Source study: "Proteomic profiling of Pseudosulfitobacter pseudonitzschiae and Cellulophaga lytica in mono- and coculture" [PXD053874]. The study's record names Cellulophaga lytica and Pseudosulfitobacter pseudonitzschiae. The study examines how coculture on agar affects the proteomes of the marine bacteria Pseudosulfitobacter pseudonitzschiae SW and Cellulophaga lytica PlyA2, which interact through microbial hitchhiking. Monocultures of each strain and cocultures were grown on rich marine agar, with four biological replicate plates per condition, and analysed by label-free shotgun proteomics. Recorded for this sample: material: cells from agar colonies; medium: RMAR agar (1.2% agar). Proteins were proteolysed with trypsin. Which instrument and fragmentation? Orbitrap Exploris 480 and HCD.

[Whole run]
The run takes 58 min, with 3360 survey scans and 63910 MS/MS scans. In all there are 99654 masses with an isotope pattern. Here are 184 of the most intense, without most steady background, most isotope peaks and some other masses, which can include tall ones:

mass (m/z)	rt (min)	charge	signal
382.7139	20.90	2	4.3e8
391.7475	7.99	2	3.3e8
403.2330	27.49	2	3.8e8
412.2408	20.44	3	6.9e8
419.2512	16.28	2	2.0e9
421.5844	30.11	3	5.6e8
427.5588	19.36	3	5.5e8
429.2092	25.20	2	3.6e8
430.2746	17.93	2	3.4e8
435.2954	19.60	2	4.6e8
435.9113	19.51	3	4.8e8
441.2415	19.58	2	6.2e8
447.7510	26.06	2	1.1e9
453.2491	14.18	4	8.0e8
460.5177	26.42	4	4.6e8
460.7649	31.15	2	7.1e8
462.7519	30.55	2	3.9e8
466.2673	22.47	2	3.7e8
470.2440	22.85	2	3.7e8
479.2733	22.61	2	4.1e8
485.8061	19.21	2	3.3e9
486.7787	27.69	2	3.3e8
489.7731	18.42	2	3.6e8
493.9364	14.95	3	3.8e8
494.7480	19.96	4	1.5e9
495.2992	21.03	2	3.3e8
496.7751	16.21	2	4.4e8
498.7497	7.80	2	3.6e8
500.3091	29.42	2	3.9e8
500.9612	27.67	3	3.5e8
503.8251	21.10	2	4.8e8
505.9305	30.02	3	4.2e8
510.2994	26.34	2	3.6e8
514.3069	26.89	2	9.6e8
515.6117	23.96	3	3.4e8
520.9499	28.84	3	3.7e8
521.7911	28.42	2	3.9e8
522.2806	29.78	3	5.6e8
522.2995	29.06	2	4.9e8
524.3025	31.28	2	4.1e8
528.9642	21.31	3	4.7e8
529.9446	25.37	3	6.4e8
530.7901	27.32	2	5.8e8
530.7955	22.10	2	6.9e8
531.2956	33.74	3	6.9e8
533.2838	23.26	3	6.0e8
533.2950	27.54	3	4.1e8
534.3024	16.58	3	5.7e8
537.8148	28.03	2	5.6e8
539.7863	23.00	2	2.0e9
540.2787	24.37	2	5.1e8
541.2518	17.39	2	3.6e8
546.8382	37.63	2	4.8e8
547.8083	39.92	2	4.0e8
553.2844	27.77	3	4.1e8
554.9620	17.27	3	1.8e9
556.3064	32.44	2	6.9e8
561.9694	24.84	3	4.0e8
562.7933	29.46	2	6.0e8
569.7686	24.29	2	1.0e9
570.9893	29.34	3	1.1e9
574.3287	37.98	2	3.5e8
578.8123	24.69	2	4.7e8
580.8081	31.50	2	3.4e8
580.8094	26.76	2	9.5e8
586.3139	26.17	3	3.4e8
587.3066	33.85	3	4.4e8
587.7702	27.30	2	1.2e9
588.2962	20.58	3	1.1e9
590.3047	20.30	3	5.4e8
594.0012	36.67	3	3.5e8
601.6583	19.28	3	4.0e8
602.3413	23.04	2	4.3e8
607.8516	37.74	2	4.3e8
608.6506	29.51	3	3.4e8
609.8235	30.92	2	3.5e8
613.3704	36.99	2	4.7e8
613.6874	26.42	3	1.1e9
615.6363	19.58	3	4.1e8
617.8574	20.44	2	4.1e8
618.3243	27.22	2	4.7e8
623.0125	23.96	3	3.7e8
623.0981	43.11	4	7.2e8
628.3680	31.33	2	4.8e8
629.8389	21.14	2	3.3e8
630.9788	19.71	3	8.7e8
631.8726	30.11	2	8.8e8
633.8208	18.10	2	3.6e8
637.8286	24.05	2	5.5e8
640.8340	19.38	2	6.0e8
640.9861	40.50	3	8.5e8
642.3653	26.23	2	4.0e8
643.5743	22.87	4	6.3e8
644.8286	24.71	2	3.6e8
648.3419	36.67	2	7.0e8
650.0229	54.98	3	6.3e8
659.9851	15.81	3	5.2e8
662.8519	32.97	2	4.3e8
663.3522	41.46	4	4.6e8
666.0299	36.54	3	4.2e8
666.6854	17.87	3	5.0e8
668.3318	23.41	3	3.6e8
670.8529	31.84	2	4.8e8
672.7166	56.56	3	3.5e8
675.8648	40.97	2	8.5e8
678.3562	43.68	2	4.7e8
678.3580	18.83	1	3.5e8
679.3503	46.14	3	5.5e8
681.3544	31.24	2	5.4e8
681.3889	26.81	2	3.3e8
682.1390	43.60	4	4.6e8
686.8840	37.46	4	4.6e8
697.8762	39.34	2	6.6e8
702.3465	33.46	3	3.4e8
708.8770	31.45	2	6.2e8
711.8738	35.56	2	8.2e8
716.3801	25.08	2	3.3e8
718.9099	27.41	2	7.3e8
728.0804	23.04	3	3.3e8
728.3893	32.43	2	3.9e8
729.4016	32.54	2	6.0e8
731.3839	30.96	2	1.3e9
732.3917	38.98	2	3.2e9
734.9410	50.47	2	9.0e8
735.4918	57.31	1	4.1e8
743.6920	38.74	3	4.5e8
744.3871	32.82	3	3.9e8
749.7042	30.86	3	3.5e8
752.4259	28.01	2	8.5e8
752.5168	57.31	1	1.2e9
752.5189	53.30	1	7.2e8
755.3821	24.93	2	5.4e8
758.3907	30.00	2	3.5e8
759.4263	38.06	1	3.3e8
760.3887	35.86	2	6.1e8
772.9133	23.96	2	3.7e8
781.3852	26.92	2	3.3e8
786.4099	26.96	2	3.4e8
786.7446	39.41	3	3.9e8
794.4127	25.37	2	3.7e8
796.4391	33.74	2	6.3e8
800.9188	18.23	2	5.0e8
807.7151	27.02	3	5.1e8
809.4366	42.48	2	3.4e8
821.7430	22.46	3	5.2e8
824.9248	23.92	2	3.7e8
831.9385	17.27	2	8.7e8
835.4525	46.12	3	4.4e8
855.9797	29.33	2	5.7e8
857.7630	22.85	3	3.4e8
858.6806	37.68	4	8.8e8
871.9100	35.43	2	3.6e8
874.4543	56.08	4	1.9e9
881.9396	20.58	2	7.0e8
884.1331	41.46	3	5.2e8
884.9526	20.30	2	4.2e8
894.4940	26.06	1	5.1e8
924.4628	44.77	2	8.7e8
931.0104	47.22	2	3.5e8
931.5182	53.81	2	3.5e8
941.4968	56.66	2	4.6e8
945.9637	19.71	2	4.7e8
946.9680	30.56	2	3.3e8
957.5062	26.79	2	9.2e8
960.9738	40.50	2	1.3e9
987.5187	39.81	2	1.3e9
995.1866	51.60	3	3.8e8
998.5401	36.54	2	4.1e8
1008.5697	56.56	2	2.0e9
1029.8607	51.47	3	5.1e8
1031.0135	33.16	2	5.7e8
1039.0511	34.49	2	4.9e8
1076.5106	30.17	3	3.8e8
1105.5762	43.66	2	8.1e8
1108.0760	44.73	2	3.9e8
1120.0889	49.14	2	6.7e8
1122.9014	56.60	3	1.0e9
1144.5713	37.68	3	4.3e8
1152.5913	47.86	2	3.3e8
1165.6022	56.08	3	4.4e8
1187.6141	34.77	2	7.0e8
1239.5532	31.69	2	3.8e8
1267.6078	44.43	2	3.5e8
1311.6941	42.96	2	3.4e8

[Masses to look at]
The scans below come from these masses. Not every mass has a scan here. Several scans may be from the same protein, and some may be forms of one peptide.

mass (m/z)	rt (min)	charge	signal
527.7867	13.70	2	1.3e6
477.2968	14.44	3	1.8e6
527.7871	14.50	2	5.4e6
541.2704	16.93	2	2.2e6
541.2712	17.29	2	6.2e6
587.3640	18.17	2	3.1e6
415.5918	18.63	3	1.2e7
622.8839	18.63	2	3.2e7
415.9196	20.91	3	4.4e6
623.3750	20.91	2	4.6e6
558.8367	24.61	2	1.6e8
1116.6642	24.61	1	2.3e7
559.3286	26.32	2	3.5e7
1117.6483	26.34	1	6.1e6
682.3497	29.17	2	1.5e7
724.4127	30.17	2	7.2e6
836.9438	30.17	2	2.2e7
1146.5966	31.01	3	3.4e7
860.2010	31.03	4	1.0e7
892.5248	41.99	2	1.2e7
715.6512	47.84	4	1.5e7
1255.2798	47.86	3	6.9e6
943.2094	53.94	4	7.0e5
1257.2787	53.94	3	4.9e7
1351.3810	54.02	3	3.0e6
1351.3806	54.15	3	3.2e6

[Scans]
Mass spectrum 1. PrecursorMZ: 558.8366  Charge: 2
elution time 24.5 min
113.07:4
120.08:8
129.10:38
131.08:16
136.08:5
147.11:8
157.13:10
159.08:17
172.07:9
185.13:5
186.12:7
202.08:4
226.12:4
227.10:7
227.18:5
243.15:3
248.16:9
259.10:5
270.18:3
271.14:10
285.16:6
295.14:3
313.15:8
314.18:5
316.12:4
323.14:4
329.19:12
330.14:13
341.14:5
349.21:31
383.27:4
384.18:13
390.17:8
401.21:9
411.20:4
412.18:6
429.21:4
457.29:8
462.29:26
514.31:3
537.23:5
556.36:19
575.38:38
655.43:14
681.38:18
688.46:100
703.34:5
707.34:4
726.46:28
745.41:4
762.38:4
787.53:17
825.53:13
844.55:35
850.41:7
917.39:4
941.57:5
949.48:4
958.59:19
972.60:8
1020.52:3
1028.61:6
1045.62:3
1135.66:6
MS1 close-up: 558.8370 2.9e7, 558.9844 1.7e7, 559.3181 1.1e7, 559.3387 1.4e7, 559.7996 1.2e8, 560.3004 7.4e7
What each peak is:
y1 +K 147.11
y2 +T 248.16
y3 +T 349.21
y4 +I 462.29
y5 +L 575.38
y6 +I 688.46
y7 +V 787.53
y8 +G 844.55
y9 +N 958.59
y10 +S 1045.62
b2 +AS 159.08
b4 +NG 330.14
b5 +V 429.21
y1-H2O 129.10
y9-NH3 941.57
y10-NH3 1028.61
y10-H2O^2+ 514.31
b5-H2O 411.20
b5-NH3 412.18
a2 131.08
a5 401.21
internal NG 172.07
internal SN 202.08
internal IL 227.18
internal SNG 259.10
internal GVI 270.18
internal NGV 271.14
internal GVIL 383.27
Ranking: {"ASNGVILITTK": "99%"}
Likely interfering peptide: GKGAPEYFVAVVKPGR (3+, m/z 558.98): b2 186.12, b3 243.15, b4 314.18, y3 329.19, y4 457.29, y5 556.36, y6 655.43, b7 703.34, y7 726.46, y8 825.53, b8 850.41, b9 949.48, y9 972.60, b10 1020.52, y10 1135.66

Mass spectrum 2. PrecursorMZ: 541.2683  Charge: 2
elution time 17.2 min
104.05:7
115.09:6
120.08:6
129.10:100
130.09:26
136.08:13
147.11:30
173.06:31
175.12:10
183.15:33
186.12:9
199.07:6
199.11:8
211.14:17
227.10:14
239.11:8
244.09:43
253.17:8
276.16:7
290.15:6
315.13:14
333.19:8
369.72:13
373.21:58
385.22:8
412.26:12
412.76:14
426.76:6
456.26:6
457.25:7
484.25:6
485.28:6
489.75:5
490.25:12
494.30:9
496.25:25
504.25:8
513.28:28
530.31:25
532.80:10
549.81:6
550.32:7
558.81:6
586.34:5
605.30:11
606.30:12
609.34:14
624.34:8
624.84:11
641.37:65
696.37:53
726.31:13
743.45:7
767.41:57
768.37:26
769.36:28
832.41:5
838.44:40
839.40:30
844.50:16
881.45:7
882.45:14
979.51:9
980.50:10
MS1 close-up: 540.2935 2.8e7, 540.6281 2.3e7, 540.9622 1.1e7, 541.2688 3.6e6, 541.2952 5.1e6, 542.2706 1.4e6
What each peak is:
y1 +R 175.12
y3 +GT 333.19
y4 +Y 496.25
y5 +I 609.34
y6 +S 696.37
y7 +A 767.41
y8 +A 838.44
b2 +DG 173.06
b3 +A 244.09
b4 +A 315.13
imm Y 136.08
Ranking: {"DGAAASIYGTR": "99%"}

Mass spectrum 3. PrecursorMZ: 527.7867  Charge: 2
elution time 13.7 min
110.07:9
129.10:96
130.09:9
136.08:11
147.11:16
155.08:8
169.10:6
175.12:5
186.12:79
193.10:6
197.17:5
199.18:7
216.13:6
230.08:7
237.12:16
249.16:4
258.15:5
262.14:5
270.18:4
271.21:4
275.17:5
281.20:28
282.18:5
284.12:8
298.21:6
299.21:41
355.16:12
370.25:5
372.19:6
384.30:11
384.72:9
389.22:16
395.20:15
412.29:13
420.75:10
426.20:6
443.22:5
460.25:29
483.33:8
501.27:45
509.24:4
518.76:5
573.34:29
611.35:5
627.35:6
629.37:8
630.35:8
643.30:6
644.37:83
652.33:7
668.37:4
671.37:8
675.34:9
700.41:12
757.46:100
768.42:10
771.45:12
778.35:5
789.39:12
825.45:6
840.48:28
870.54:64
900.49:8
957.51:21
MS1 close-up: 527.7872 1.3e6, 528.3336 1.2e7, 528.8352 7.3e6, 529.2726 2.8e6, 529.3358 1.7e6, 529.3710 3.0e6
What each peak is:
y1 +R 175.12
y5 629.37
y6 +A 700.41
y7 +A 771.45
y8 +E 900.49
y9 +G 957.51
b2 +PG 155.08
b3 +E 284.12
b4 +A 355.16
b5 +A 426.20
Ranking: {"PGEAANVQIR": "90%"}

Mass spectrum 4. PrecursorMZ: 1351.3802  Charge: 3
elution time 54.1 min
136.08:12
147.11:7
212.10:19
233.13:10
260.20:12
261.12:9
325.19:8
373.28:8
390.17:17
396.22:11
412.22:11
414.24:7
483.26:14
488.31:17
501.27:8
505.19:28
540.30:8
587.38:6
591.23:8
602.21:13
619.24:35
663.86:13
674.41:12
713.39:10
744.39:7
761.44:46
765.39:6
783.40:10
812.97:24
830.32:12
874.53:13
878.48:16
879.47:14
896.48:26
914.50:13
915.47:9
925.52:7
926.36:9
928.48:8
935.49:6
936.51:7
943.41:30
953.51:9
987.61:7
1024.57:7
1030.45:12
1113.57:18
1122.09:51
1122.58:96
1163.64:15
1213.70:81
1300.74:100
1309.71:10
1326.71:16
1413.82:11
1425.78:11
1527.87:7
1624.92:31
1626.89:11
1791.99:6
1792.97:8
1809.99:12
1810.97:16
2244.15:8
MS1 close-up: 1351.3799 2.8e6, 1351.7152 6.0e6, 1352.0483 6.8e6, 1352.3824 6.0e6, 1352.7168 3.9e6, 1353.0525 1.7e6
What each peak is:
y1 +K 147.11
y2 +L 260.20
y3 +I 373.28
y4 +D 488.31
y5 +V 587.38
y6 +S 674.41
y7 +S 761.44
y8 +I 874.53
y9 +L 987.61
y11 +PE 1213.70
y12 +S 1300.74
y13 +I 1413.82
y14 +N 1527.87
y15 +P 1624.92
y15^2+ 812.97
y20^2+ 1122.09
b5 414.24
b6 +S 501.27
b9 +PNA 783.40
b10 +L 896.48
b11 +G 953.51
b13 +PL 1163.64
b14 +Y 1326.71
b15 +V 1425.78
b19 1809.99
y20-NH3^2+ 1113.57
b5-H2O 396.22
b6-H2O 483.26
b9-H2O 765.39
b10-H2O 878.48
b11-H2O 935.49
b19-NH3 1792.97
internal PN 212.10
internal PY-CO 233.13
internal PY 261.12
internal PNI 325.19
internal PYE 390.17
internal PNIS 412.22
internal PYED 505.19
internal PYEDN 619.24
imm Y 136.08
Ranking: {"GLGSVSPNALGPLYVVDGIPYEDNPNISPELISSVDILK": "99%"}

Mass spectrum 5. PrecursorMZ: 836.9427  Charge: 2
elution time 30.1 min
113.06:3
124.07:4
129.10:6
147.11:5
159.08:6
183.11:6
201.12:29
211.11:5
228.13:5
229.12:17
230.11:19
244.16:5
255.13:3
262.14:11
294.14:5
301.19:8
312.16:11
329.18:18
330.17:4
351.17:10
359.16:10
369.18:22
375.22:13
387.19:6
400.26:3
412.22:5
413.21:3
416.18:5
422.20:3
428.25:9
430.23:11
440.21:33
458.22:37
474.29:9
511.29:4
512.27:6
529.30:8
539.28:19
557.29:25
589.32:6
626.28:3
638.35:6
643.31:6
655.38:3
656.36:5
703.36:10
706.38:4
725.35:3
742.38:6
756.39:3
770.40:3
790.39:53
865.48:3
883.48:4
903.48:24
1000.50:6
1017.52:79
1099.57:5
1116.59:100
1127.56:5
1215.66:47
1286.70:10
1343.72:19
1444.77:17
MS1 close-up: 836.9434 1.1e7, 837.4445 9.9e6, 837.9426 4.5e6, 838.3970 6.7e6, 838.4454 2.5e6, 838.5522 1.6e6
What each peak is:
y1 +K 147.11
y2 +D 262.14
y3 +I 375.22
y4 +V 474.29
y5 +D 589.32
y6 +N 703.36
y7 +S 790.39
y8 +I 903.48
y9 +N 1017.52
y10 +V 1116.59
y11 +V 1215.66
y12 +A 1286.70
y13 +G 1343.72
y14 +T 1444.77
b2 +EV 229.12
b3 +T 330.17
b4 +G 387.19
b5 +A 458.22
b6 +V 557.29
b7 +V 656.36
b8 +N 770.40
b9 +I 883.48
y1-H2O 129.10
y9-NH3 1000.50
y10-NH3 1099.57
b2-H2O 211.11
b3-H2O 312.16
b4-H2O 369.18
b5-H2O 440.21
b6-H2O 539.28
b7-H2O 638.35
b9-H2O 865.48
a2 201.12
a5 430.23
a6 529.30
internal TG 159.08
internal NI 228.13
internal TGA 230.11
internal VTGA 329.18
internal SNDV 416.18
Ranking: {"EVTGAVVNISNDVIDK": "99%"}

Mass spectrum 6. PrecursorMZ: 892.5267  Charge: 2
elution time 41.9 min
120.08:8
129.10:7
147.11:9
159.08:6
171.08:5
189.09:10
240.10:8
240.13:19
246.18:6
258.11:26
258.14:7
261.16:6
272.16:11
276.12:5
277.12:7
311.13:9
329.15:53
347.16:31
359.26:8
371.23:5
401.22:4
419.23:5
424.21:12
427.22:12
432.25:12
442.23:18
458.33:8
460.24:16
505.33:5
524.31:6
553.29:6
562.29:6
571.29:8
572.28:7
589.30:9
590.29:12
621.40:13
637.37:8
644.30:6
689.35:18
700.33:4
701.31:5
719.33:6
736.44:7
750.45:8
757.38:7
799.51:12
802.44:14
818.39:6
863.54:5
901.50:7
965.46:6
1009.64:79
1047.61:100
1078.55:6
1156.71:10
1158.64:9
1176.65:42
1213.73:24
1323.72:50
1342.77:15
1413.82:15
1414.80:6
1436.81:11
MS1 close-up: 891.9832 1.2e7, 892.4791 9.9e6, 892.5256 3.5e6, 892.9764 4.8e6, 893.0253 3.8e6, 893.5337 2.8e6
What each peak is:
y1 +K 147.11
y8 799.51
y10 +PI 1009.64
y10^2+ 505.33
y11 +F 1156.71
y12 +G 1213.73
y13 +E 1342.77
y14 +A 1413.82
b2 +GT 159.08
b3 +V 258.14
y1-H2O 129.10
b3-H2O 240.13
b6-H2O 553.29
b8-H2O 757.38
internal AEG-H2O 240.10
internal AEG 258.11
imm F 120.08
Ranking: {"GTVIAEGFPIGGVNVIIK": "90%"}
Likely interfering peptide: STSALFEPTLDYVIVK (2+, m/z 891.98): b2 189.09, y2 246.18, b3 276.12, b4 347.16, y3 359.26, y4 458.33, b5 460.24, y5 621.40, y9 1047.61, y10 1176.65, y11 1323.72, y12 1436.81

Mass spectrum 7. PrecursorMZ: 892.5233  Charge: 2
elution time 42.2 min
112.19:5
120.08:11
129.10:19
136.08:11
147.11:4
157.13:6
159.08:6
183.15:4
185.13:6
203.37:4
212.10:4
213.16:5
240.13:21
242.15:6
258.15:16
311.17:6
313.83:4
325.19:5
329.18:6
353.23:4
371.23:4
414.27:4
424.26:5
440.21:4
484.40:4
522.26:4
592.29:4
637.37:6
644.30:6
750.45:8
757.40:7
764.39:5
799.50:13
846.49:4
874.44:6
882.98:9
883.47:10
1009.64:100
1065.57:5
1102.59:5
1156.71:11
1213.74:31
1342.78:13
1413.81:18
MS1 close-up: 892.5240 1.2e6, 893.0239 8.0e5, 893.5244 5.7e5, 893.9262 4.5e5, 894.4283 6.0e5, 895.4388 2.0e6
Same precursor as scan 6 and at about the same time. Recurring here: scan 6's b3, y1, y8, y10, y11, y12, y13 and y14.
What each peak is:
y1 +K 147.11
y8 799.50
y10 +PI 1009.64
y11 +F 1156.71
y12 +G 1213.74
y13 +E 1342.78
y14 +A 1413.81
b2 +GT 159.08
b3 +V 258.15
b4 +I 371.23
y1-H2O 129.10
b3-H2O 240.13
b5-H2O 424.26
b8-H2O 757.40
internal IA-CO 157.13
internal IA 185.13
internal VI 213.16
internal PIGG 325.19
imm F 120.08
Ranking: {"GTVIAEGFPIGGVNVIIK": "99%"}

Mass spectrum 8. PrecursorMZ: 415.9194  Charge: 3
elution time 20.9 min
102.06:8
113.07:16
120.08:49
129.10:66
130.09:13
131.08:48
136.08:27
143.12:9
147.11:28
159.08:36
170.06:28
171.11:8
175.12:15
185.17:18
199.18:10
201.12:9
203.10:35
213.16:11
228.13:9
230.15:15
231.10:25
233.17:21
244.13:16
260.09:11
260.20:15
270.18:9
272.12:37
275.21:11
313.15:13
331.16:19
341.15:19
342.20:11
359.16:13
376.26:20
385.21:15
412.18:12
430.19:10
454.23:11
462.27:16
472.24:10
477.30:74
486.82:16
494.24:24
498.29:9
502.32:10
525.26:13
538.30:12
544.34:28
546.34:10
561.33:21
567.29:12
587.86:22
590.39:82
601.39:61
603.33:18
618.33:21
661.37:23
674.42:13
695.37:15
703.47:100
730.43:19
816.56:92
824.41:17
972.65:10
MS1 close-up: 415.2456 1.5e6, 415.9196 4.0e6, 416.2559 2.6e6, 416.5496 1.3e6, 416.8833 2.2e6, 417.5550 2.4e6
What each peak is:
y1 +K 147.11
y2 +K 275.21
y3 +T 376.26
y4 +T 477.30
y5 +I 590.39
y6 +L 703.47
y7 +I 816.56
y9 +GV 972.65
y9^2+ 486.82
y10^2+ +N[+0.9840] 544.34
y11^2+ +S 587.86
b2 +AS 159.08
b5 +N[+0.9840]GV 430.19
y1-H2O 129.10
y1-NH3 130.09
y4-H2O^2+ 230.15
b5-H2O 412.18
b6-H2O 525.26
a2 131.08
internal VI-CO 185.17
internal TT 203.10
internal VI 213.16
internal SN[+0.9840]G 260.09
internal GVI 270.18
internal N[+0.9840]GV 272.12
internal SN[+0.9840]GV 359.16
internal N[+0.9840]GVI 385.21
Ranking: {"ASN[+0.9840]GVILITTKK": "99%"}

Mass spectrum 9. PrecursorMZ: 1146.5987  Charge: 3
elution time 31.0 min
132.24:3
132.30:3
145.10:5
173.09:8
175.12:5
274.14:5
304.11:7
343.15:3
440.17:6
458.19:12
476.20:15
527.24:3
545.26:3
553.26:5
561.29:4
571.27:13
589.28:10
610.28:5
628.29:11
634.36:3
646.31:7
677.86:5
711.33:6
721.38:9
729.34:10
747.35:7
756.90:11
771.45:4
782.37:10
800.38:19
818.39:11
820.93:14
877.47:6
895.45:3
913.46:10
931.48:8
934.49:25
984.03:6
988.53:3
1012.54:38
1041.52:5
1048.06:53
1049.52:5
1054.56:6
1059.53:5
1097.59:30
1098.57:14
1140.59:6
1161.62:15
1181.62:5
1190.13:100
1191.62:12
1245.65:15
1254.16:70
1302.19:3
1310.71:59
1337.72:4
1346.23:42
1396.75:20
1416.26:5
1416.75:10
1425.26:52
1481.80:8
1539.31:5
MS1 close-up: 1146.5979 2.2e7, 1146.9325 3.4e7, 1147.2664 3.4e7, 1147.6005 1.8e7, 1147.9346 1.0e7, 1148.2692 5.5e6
What each peak is:
y1 +R 175.12
y7 771.45
y10 +PGE 1054.56
y12^2+ +GR 634.36
y13^2+ +S 677.86
y14^2+ +S 721.38
y15^2+ +A 756.90
y16^2+ +Q 820.93
y17^2+ +I 877.47
y18^2+ +N 934.49
y19^2+ +V 984.03
y20^2+ +G 1012.54
y21^2+ +A 1048.06
y22^2+ +V 1097.59
y23^2+ +Q 1161.62
y24^2+ +G 1190.13
y25^2+ +Q 1254.16
y26^2+ +L 1310.71
y27^2+ +A 1346.23
y28^2+ +T 1396.75
y29^2+ +G 1425.26
y30^2+ +L 1481.80
y31^2+ +D 1539.31
b2 +TA 173.09
b3 +T 274.14
b5 +SD 476.20
b6 +L 589.28
b7 +G 646.31
b8 +T 747.35
b9 +A 818.39
b10 +L 931.48
b11 +Q 1059.53
y24-NH3^2+ 1181.62
y25-NH3^2+ 1245.65
y26-NH3^2+ 1302.19
y29-H2O^2+ 1416.26
y29-NH3^2+ 1416.75
b5-H2O 458.19
b6-H2O 571.27
b7-H2O 628.29
b8-H2O 729.34
b9-H2O 800.38
b10-H2O 913.46
b11-H2O 1041.52
a2 145.10
a6 561.29
parent-H2O^3+ 1140.59
internal TSD 304.11
Ranking: {"TATSDLGTALQGQVAGVNIQASSGRPGEAANVQIR": "99%"}

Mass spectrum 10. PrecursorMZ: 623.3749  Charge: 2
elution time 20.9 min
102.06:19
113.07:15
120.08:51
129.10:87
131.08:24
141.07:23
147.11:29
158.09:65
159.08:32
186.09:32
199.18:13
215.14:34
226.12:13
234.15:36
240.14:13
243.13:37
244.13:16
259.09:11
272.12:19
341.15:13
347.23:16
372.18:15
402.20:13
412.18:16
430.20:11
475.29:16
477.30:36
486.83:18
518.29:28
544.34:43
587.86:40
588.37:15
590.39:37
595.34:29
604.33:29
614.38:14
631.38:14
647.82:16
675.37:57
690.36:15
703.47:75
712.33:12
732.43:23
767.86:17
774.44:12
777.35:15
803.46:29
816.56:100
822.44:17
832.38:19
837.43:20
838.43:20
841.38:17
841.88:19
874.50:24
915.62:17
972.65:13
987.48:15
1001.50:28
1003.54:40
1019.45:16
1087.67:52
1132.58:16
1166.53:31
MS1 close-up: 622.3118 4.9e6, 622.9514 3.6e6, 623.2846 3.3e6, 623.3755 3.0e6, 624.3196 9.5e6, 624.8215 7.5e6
The same neutral mass as scan 8, in a different charge state and at about the same time. Recurring here: that scan's y4, y5, y6, y7, y9, y9^2+, y10^2+ and y11^2+.
What each peak is:
y1 +K 147.11
y4 +TTK 477.30
y5 +I 590.39
y6 +L 703.47
y7 +I 816.56
y8 +V 915.62
y9 +G 972.65
y9^2+ 486.83
y10 +N[+0.9840] 1087.67
y10^2+ 544.34
y11^2+ +S 587.86
b2 +AS 159.08
b5 +N[+0.9840]GV 430.20
y1-H2O 129.10
b2-H2O 141.07
b5-H2O 412.18
a2 131.08
internal N[+0.9840]GV 272.12
Ranking: {"ASN[+0.9840]GVILITTKK": "99%"}

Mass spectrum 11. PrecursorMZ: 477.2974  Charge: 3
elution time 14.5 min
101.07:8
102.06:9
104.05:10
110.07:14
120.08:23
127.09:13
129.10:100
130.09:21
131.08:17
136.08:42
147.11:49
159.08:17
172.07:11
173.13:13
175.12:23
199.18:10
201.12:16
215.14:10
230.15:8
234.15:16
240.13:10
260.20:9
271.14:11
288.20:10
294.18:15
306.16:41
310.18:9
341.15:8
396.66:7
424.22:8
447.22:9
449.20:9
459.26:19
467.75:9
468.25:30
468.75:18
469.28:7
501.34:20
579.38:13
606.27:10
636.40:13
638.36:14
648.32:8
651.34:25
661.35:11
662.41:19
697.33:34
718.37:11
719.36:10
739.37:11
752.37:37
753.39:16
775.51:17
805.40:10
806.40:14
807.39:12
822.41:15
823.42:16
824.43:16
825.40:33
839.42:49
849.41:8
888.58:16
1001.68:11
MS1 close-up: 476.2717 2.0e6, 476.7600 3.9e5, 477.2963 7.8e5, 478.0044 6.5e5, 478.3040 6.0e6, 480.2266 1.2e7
Relative to scan 1, this peptide measures about 313.21 Da heavier. Shared peaks include scan 1's b2 and y1. Shifted by that mass: scan 1's y3 to 662.41 (y6 here), y4 to 775.51 (y7 here), y5 to 888.58 (y8 here), y6 to 1001.68 (y9 here).
What each peak is:
y1 +K 147.11
y6 662.41
y7 +I 775.51
y8 +L 888.58
y9 +I 1001.68
y9^2+ 501.34
y11^2+ +GV 579.38
y12^2+ +N 636.40
b2 +AS 159.08
y1-H2O 129.10
y1-NH3 130.09
b7-NH3 638.36
a2 131.08
internal NGV 271.14
Ranking: {"ASNGVILITTKKGK": "99%"}

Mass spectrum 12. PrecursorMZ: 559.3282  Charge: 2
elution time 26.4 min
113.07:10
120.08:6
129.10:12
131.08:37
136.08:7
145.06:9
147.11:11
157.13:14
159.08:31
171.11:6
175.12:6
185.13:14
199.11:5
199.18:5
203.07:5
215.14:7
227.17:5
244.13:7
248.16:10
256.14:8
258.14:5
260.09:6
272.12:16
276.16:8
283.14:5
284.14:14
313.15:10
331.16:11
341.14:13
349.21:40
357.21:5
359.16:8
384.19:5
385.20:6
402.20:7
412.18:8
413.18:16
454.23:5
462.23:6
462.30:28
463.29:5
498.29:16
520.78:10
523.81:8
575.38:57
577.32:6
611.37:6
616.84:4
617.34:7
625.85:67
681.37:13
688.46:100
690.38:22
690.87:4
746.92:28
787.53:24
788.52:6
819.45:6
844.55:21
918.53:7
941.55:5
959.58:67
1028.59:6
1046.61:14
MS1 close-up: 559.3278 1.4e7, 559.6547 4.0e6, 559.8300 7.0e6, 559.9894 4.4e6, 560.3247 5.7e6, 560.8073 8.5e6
Against scan 1, this peptide measures about 0.98 Da heavier. Shared peaks include scan 1's b2, y1, y2, y3, y5, y6, y7 and y8. Moved by the same mass: that scan's y9 to 959.58, y10 to 1046.61.
What each peak is:
y1 +K 147.11
y2 +T 248.16
y3 +T 349.21
y5 +LI 575.38
y6 +I 688.46
y7 +V 787.53
y8 +G 844.55
y9 +N[+0.9840] 959.58
y10 +S 1046.61
y10^2+ 523.81
b2 +AS 159.08
y1-H2O 129.10
b5-H2O 412.18
a2 131.08
internal IL-CO 199.18
internal SN[+0.9840] 203.07
internal IT 215.14
internal IL 227.17
internal SN[+0.9840]G 260.09
internal N[+0.9840]GV 272.12
internal SN[+0.9840]GV 359.16
Ranking: {"ASN[+0.9840]GVILITTK": "99%"}

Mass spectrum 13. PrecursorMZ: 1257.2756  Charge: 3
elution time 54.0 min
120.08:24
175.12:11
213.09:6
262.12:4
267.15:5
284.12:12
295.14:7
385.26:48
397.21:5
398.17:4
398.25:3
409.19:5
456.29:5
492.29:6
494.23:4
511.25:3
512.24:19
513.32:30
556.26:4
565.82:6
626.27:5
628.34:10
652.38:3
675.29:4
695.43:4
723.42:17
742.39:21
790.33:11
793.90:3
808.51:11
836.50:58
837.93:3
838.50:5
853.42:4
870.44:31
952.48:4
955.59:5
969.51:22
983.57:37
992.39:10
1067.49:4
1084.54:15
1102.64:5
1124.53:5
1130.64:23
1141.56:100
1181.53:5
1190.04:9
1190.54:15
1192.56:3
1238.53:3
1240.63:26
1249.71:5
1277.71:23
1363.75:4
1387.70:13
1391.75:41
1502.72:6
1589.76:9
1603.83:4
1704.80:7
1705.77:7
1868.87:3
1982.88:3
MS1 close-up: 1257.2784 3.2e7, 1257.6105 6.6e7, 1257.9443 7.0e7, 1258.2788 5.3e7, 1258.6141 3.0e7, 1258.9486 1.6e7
What each peak is:
y1 +R 175.12
y3 +PI 385.26
y4 +A 456.29
y5 +G 513.32
y6 +D 628.34
y7 +N 742.39
y8 +Q 870.44
y9 +V 969.51
y10 +D 1084.54
y11 +G 1141.56
y12 +V 1240.63
y13 +F 1387.70
y14 +D 1502.72
y15 +S 1589.76
y16 +D 1704.80
y18 +DY 1982.88
y22^2+ 1190.04
b4 398.25
b7 +DPL 723.42
b8 +I 836.50
b9 +F 983.57
b9^2+ 492.29
b10 +F 1130.64
b10^2+ 565.82
b11 +F 1277.71
b12 +N 1391.75
b14 +PD 1603.83
b15^2+ +A 837.93
y8-NH3 853.42
y9-NH3 952.48
y11-NH3 1124.53
y22-NH3^2+ 1181.53
b14-NH3^2+ 793.90
a7 695.43
a8 808.51
a10 1102.64
a11 1249.71
a12 1363.75
internal DP 213.09
internal FN 262.12
internal FF-CO 267.15
internal PDA 284.12
internal FF 295.14
internal PDAL 397.21
internal NPDA 398.17
internal FFN 409.19
internal PDALD 512.24
internal FFFN 556.26
imm F 120.08
y22^2+ iso1 1190.54
Ranking: {"ALGRDPLIFFFNPDALDYDSDFVGDVQNDGAPIR": "99%"}

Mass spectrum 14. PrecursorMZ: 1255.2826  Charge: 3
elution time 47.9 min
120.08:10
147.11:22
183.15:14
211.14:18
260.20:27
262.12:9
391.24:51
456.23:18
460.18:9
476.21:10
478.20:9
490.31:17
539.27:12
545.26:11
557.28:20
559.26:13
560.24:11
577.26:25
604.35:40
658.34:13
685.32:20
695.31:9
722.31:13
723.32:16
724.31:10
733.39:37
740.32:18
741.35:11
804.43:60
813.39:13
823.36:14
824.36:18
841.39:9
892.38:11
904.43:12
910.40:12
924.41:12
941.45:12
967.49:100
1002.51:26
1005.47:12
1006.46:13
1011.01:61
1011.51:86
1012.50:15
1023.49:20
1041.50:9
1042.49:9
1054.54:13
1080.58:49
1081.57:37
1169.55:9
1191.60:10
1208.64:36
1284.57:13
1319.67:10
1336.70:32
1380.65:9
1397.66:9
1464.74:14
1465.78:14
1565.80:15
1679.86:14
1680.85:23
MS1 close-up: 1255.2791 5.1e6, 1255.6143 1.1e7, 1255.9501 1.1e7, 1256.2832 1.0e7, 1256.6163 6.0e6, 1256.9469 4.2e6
What each peak is:
y1 +K 147.11
y2 +L 260.20
y3 +M 391.24
y4 +V 490.31
y5 +N 604.35
y6 +E 733.39
y7 +A 804.43
y8 +Y 967.49
y9 +I 1080.58
y10 +Q 1208.64
y11 +Q 1336.70
y12 +Q 1464.74
y13 +T 1565.80
y14 +N 1679.86
y17^2+ +PLM 1011.01
b4 476.21
b5 +T 577.26
b6 +Y 740.32
b9 +TSI 1041.50
b10 +Q 1169.55
b11 +D 1284.57
b12 +I 1397.66
y11-NH3 1319.67
b5-H2O 559.26
b6-H2O 722.31
b7-H2O 823.36
b8-H2O 910.40
b9-H2O 1023.49
internal PL-CO 183.15
internal PL 211.14
internal FN 262.12
internal PLMN 456.23
internal DFNT 478.20
imm F 120.08
y17^2+ iso1 1011.51
Ranking: {"VDFNTYTSIQDITSGTPLMNTQQQIYAENVMLK": "99%"}

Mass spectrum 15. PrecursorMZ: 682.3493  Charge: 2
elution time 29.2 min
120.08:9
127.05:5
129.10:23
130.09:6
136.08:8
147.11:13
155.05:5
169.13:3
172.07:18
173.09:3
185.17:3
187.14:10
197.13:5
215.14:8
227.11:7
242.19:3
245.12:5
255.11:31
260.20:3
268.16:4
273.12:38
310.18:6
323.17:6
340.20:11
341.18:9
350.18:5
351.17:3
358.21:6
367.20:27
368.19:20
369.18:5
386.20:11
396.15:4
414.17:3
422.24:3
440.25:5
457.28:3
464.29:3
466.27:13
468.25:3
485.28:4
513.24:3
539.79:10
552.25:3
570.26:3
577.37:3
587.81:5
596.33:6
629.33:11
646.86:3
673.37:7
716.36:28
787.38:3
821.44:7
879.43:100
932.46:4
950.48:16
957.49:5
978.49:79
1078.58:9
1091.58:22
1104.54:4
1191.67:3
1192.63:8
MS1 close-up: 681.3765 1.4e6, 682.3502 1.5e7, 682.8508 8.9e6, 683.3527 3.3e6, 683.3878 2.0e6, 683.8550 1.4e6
What each peak is:
y1 +K 147.11
y2 +Y 310.18
y3 +G 367.20
y4 +V 466.27
y5 +Y 629.33
y6 +S 716.36
y7 +Y 879.43
y8 +V 978.49
y9 +L 1091.58
y10 +T 1192.63
b2 +GN 172.07
b3 +T 273.12
b4 +L 386.20
b5 +V 485.28
y1-H2O 129.10
y1-NH3 130.09
y10-H2O^2+ 587.81
b2-NH3 155.05
b3-H2O 255.11
b4-H2O 368.19
b4-NH3 369.18
b5-NH3 468.25
a3 245.12
a4 358.21
a5 457.28
internal TL-CO 187.14
internal TL-H2O 197.13
internal TL 215.14
internal YSY-H2O 396.15
internal YSY 414.17
internal VYSY 513.24
imm Y 136.08
Ranking: {"GNTLVYSYVGYK": "99%"}

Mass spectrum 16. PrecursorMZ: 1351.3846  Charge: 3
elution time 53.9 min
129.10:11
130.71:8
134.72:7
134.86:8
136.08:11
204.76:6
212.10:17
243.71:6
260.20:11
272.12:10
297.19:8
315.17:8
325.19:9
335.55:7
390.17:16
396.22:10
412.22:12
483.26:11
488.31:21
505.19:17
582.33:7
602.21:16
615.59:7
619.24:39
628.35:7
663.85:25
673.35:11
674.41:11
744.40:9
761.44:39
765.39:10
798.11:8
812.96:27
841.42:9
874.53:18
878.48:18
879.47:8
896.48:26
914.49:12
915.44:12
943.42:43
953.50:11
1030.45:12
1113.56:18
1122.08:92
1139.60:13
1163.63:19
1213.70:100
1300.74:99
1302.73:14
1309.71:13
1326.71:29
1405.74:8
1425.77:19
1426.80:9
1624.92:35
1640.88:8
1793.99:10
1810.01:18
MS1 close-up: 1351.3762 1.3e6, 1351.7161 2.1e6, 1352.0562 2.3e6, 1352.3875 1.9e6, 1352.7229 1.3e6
The same precursor as scan 4 and at about the same time. The peaks in common include that scan's y6, y7, y8, y11, y12, y15, y15^2+ and y20^2+.
What each peak is:
y2 +LK 260.20
y4 +DI 488.31
y6 +SV 674.41
y7 +S 761.44
y8 +I 874.53
y11 +PEL 1213.70
y12 +S 1300.74
y15 +PNI 1624.92
y15^2+ 812.96
y20^2+ 1122.08
b4 315.17
b10 896.48
b11 +G 953.50
b13 +PL 1163.63
b14 +Y 1326.71
b15 +V 1425.77
y1-H2O 129.10
y20-NH3^2+ 1113.56
b5-H2O 396.22
b6-H2O 483.26
b9-H2O 765.39
b10-H2O 878.48
b10-NH3 879.47
internal PN 212.10
internal VDG 272.12
internal PNI 325.19
internal PYE 390.17
internal PNIS 412.22
internal PYED 505.19
internal PYEDN 619.24
imm Y 136.08
Ranking: {"GLGSVSPNALGPLYVVDGIPYEDNPNISPELISSVDILK": "90%"}

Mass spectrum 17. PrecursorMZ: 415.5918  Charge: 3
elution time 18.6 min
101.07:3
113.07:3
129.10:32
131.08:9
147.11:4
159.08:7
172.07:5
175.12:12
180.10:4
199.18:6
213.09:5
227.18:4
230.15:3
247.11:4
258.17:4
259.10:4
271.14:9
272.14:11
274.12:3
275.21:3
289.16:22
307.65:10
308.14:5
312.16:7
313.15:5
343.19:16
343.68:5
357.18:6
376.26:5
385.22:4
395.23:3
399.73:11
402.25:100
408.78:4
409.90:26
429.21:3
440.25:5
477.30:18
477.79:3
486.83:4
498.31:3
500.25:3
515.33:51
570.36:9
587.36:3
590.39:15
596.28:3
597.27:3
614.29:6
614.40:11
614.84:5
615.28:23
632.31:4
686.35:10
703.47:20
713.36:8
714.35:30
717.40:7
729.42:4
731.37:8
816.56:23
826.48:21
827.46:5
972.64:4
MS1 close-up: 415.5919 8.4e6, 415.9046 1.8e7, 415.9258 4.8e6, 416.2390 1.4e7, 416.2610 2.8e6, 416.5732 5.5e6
Against scan 10, this peptide measures about 0.98 Da lighter. Recurring here: that scan's b2, y1, y4, y5, y6, y7, y9 and y9^2+. Shifted by that mass, divided by the ion's charge: scan 10's b5 to 429.21, y11^2+ to 587.36.
What each peak is:
y1 +K 147.11
y2 +K 275.21
y3 +T 376.26
y4 +T 477.30
y5 +I 590.39
y6 +L 703.47
y7 +I 816.56
y7^2+ 408.78
y9 +GV 972.64
y9^2+ 486.83
y11^2+ +SN 587.36
b2 +AS 159.08
b5 +NGV 429.21
y1-H2O 129.10
y4-H2O^2+ 230.15
a2 131.08
Ranking: {"ASNGVILITTKK": "99%"}
Likely interfering peptide: QYKPDVIINR (3+, m/z 415.90): y1 175.12, y2 289.16, y3 402.25, y4 515.33, y5 614.40, b5 632.31, y6 729.42, b6 731.37, y7 826.48

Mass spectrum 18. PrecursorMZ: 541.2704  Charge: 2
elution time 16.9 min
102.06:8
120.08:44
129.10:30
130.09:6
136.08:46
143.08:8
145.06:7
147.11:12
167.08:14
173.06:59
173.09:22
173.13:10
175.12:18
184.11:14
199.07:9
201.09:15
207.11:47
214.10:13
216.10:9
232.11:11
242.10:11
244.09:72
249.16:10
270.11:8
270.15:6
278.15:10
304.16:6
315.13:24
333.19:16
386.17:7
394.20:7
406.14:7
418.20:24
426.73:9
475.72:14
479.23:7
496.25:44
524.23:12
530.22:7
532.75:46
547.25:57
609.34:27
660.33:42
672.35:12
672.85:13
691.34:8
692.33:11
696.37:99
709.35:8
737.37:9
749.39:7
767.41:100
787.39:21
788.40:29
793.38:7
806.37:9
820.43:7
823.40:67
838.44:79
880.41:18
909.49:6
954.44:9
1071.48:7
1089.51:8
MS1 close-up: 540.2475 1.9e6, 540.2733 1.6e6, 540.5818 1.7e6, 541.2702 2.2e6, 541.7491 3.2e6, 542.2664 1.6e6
Same precursor as scan 2 and at about the same time. Shared peaks include scan 2's b4, y1, y3, y4, y5, y6, y7 and y8.
What each peak is:
y1 +R 175.12
y3 +GT 333.19
y4 +Y 496.25
y5 +I 609.34
y6 +S 696.37
y7 +A 767.41
y8 +A 838.44
y9 +A 909.49
b2 +DG 173.06
b3 +A 244.09
b4 +A 315.13
b5 +A 386.17
b9 806.37
y4-NH3 479.23
y7-H2O 749.39
y8-H2O 820.43
a2 145.06
a3 216.10
internal AA 143.08
imm Y 136.08
Ranking: {"DGAAASIYGTR": "99%"}
Likely interfering peptide: QMYIEERN (2+, m/z 541.75): y3 418.20, y4 547.25, y5 660.33, y6 823.40, y7 954.44

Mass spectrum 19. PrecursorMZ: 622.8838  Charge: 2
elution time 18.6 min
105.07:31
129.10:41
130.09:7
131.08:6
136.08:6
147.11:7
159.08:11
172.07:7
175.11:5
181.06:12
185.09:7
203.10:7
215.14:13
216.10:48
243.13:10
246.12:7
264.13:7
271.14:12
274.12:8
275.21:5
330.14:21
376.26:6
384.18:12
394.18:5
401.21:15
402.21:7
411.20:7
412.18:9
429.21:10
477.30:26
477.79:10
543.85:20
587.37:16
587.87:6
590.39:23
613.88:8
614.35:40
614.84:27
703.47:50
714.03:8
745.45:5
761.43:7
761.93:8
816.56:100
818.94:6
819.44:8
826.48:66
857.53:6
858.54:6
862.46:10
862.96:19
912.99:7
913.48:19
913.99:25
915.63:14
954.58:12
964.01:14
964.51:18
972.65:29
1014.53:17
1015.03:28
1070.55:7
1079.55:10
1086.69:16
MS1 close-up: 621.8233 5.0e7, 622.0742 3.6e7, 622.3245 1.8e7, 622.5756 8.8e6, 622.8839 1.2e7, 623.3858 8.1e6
The same neutral mass as scan 17, in a different charge state and at about the same time. Shared peaks include scan 17's y2, y3, y4, y5, y6, y7, y9 and y11^2+.
What each peak is:
y1 +K 147.11
y2 +K 275.21
y3 +T 376.26
y4 +T 477.30
y5 +I 590.39
y6 +L 703.47
y7 +I 816.56
y8 +V 915.63
y9 +G 972.65
y10 +N 1086.69
y10^2+ 543.85
y11^2+ +S 587.37
b2 +AS 159.08
b4 +NG 330.14
b5 +V 429.21
y1-H2O 129.10
y1-NH3 130.09
b5-H2O 411.20
b5-NH3 412.18
a2 131.08
a5 401.21
parent-H2O^2+ 613.88
internal NGV 271.14
Ranking: {"ASNGVILITTKK": "99%"}

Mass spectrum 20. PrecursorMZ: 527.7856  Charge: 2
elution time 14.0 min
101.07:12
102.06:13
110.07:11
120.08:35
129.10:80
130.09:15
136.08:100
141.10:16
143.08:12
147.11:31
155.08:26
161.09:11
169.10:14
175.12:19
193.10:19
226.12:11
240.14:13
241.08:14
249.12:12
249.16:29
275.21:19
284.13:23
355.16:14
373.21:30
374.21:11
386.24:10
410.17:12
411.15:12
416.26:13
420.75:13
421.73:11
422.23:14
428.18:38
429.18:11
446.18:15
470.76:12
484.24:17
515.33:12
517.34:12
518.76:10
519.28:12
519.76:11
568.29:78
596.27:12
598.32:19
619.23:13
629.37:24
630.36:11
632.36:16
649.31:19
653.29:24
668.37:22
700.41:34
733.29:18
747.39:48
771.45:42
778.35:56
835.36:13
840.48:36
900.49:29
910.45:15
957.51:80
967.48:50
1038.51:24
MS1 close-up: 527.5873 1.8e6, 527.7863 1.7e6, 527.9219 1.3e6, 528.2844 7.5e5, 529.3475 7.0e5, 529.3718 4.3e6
The same precursor as scan 3 and at about the same time. Recurring here: that scan's b3, b4, y1, y5, y6, y7, y8 and y9.
What each peak is:
y1 +R 175.12
y3 +QI 416.26
y4 +V 515.33
y5 +N 629.37
y6 +A 700.41
y7 +A 771.45
y8 +E 900.49
y9 +G 957.51
b2 +PG 155.08
b3 +E 284.13
b4 +A 355.16
imm Q 101.07
imm E 102.06
Ranking: {"PGEAANVQIR": "99%"}

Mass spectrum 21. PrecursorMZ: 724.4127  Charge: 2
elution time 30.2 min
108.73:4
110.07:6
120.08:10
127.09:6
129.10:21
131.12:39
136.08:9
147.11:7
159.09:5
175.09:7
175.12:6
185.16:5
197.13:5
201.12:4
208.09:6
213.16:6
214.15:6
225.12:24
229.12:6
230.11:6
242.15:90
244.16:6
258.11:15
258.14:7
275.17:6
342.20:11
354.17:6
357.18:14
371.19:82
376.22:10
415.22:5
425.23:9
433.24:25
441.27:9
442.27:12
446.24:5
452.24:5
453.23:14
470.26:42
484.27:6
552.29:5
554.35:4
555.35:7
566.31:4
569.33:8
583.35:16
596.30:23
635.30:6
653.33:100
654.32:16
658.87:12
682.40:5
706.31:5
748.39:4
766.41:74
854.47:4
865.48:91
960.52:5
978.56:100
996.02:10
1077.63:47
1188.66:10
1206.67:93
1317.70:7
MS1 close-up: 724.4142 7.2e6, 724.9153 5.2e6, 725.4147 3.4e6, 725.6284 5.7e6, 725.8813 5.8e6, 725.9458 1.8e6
What each peak is:
y1 +K 147.11
y2 +Q 275.17
y3 +T 376.22
y4 +G 433.24
y5 +Y 596.30
y6 +G 653.33
y7 +I 766.41
y8 +V 865.48
y9 +I 978.56
y10 +V 1077.63
y11 +E 1206.67
b2 +LQ 242.15
b3 +E 371.19
b4 +V 470.26
b5 +I 583.35
y1-H2O 129.10
y2-NH3 258.14
y11-H2O 1188.66
y12-NH3 1317.70
y12-H2O^2+ 658.87
b2-NH3 225.12
b3-NH3 354.17
b4-NH3 453.23
a2 214.15
a4 442.27
a5 555.35
internal VI-CO 185.16
internal EV-CO 201.12
internal VI 213.16
internal EV 229.12
internal TQ 230.11
internal QE 258.11
internal EVI 342.20
internal QEV 357.18
internal EVIV 441.27
imm Y 136.08
Ranking: {"LQEVIVIGYGTQK": "99%"}

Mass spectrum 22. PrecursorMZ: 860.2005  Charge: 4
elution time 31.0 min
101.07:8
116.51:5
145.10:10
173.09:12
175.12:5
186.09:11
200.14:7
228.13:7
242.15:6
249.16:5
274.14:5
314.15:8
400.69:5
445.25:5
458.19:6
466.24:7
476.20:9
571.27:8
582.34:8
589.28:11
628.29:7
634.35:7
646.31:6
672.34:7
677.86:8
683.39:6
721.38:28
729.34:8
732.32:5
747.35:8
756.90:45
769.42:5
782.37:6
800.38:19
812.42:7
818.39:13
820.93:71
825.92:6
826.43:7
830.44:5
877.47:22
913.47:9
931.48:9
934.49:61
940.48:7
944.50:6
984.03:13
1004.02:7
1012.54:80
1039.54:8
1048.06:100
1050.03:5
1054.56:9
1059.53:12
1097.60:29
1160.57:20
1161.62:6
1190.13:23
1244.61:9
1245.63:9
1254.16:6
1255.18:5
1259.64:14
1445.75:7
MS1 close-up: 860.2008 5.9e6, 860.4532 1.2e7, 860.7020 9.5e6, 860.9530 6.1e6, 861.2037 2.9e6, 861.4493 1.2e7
The same neutral mass as scan 9, in a different charge state and at about the same time. Shared peaks include scan 9's y18^2+, y19^2+, y20^2+, y21^2+, y22^2+, y23^2+, y24^2+ and y25^2+.
What each peak is:
y1 +R 175.12
y10 1054.56
y12^2+ +GR 634.35
y13^2+ +S 677.86
y14^2+ +S 721.38
y15^2+ +A 756.90
y16^2+ +Q 820.93
y17^2+ +I 877.47
y18^2+ +N 934.49
y19^2+ +V 984.03
y20^2+ +G 1012.54
y21^2+ +A 1048.06
y22^2+ +V 1097.60
y23^2+ +Q 1161.62
y24^2+ +G 1190.13
y25^2+ +Q 1254.16
b2 +TA 173.09
b3 +T 274.14
b5 +SD 476.20
b6 +L 589.28
b7 +G 646.31
b8 +T 747.35
b9 +A 818.39
b10 +L 931.48
b11 +Q 1059.53
b13 +GQ 1244.61
y6-NH3 683.39
y16-NH3^2+ 812.42
y20-NH3^2+ 1004.02
y21-NH3^2+ 1039.54
b5-H2O 458.19
b6-H2O 571.27
b7-H2O 628.29
b8-H2O 729.34
b9-H2O 800.38
b10-H2O 913.47
a2 145.10
internal QG 186.09
internal QV-CO 200.14
internal QV 228.13
internal LQ 242.15
internal QGQ 314.15
imm Q 101.07
b13 iso1 1245.63
Ranking: {"TATSDLGTALQGQVAGVNIQASSGRPGEAANVQIR": "99%"}

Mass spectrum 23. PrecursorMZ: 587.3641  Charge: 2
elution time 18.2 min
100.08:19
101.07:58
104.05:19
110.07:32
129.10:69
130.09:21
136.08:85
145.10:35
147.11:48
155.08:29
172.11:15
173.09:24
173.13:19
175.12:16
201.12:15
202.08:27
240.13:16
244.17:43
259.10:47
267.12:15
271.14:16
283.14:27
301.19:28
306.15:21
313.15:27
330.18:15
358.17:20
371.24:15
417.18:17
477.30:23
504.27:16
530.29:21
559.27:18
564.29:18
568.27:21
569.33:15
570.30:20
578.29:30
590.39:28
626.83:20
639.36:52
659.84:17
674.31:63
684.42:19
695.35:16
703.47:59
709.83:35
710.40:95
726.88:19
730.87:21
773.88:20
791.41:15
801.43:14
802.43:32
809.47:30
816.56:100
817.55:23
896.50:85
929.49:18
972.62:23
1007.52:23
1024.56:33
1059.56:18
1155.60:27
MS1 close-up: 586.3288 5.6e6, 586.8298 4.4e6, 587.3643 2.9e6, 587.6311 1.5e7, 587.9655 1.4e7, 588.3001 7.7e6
Compared with scan 19, this peptide measures about 71.04 Da lighter. Shared peaks include scan 19's y1, y4, y5, y6 and y7. Shifted by that mass: that scan's b4 to 259.10 (b3 here), b5 to 358.17 (b4 here).
What each peak is:
y1 +K 147.11
y4 +TTK 477.30
y5 +I 590.39
y6 +L 703.47
y7 +I 816.56
b2 +SN 202.08
b3 +G 259.10
b4 +V 358.17
y1-H2O 129.10
y1-NH3 130.09
a4 330.18
Ranking: {"SNGVILITTKK": "99%"}

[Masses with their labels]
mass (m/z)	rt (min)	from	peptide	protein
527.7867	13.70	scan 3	PGEAANVQIR	TonB-dependent receptor plug (F0RI27)
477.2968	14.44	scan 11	ASNGVILITTKKGK	TonB-dependent receptor plug (F0RI27)
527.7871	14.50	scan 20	PGEAANVQIR	TonB-dependent receptor plug (F0RI27)
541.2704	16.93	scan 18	DGAAASIYGTR	TonB-dependent receptor plug (F0RI27)
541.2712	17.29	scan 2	DGAAASIYGTR	TonB-dependent receptor plug (F0RI27)
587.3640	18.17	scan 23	SNGVILITTKK	TonB-dependent receptor plug (F0RI27)
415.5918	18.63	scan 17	ASNGVILITTKK	TonB-dependent receptor plug (F0RI27)
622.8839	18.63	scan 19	ASNGVILITTKK	TonB-dependent receptor plug (F0RI27)
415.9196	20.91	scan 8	ASN[+0.9840]GVILITTKK	TonB-dependent receptor plug (F0RI27)
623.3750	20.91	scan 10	ASN[+0.9840]GVILITTKK	TonB-dependent receptor plug (F0RI27)
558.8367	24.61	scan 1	ASNGVILITTK	TonB-dependent receptor plug (F0RI27)
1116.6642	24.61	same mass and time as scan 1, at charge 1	ASNGVILITTK	TonB-dependent receptor plug (F0RI27)
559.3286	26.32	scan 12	ASN[+0.9840]GVILITTK	TonB-dependent receptor plug (F0RI27)
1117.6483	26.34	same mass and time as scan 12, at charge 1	ASN[+0.9840]GVILITTK	TonB-dependent receptor plug (F0RI27)
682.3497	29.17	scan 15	GNTLVYSYVGYK	TonB-dependent receptor plug (F0RI27)
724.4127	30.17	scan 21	LQEVIVIGYGTQK	TonB-dependent receptor plug (F0RI27)
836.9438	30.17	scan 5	EVTGAVVNISNDVIDK	TonB-dependent receptor plug (F0RI27)
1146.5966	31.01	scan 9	TATSDLGTALQGQVAGVNIQASSGRPGEAANVQIR	TonB-dependent receptor plug (F0RI27)
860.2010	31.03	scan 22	TATSDLGTALQGQVAGVNIQASSGRPGEAANVQIR	TonB-dependent receptor plug (F0RI27)
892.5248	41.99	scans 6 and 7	GTVIAEGFPIGGVNVIIK	TonB-dependent receptor plug (F0RI27)
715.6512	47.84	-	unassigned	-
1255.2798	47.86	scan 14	VDFNTYTSIQDITSGTPLMNTQQQIYAENVMLK	TonB-dependent receptor plug (F0RI27)
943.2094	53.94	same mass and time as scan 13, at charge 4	ALGRDPLIFFFNPDALDYDSDFVGDVQNDGAPIR	TonB-dependent receptor plug (F0RI27)
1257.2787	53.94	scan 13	ALGRDPLIFFFNPDALDYDSDFVGDVQNDGAPIR	TonB-dependent receptor plug (F0RI27)
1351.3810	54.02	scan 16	GLGSVSPNALGPLYVVDGIPYEDNPNISPELISSVDILK	TonB-dependent receptor plug (F0RI27)
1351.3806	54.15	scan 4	GLGSVSPNALGPLYVVDGIPYEDNPNISPELISSVDILK	TonB-dependent receptor plug (F0RI27)

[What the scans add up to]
- Scans 1, 2, 3, 4, 5, 6, 7, 8, 9, 10, 11, 12, 13, 14, 15, 16, 17, 18, 19, 20, 21, 22 and 23: 14 peptides of TonB-dependent receptor plug (Celly_2491, F0RI27). These scans cover residues 36-53, 74-85, 108-120, 123-237 and 243-309 of its 1027 residues.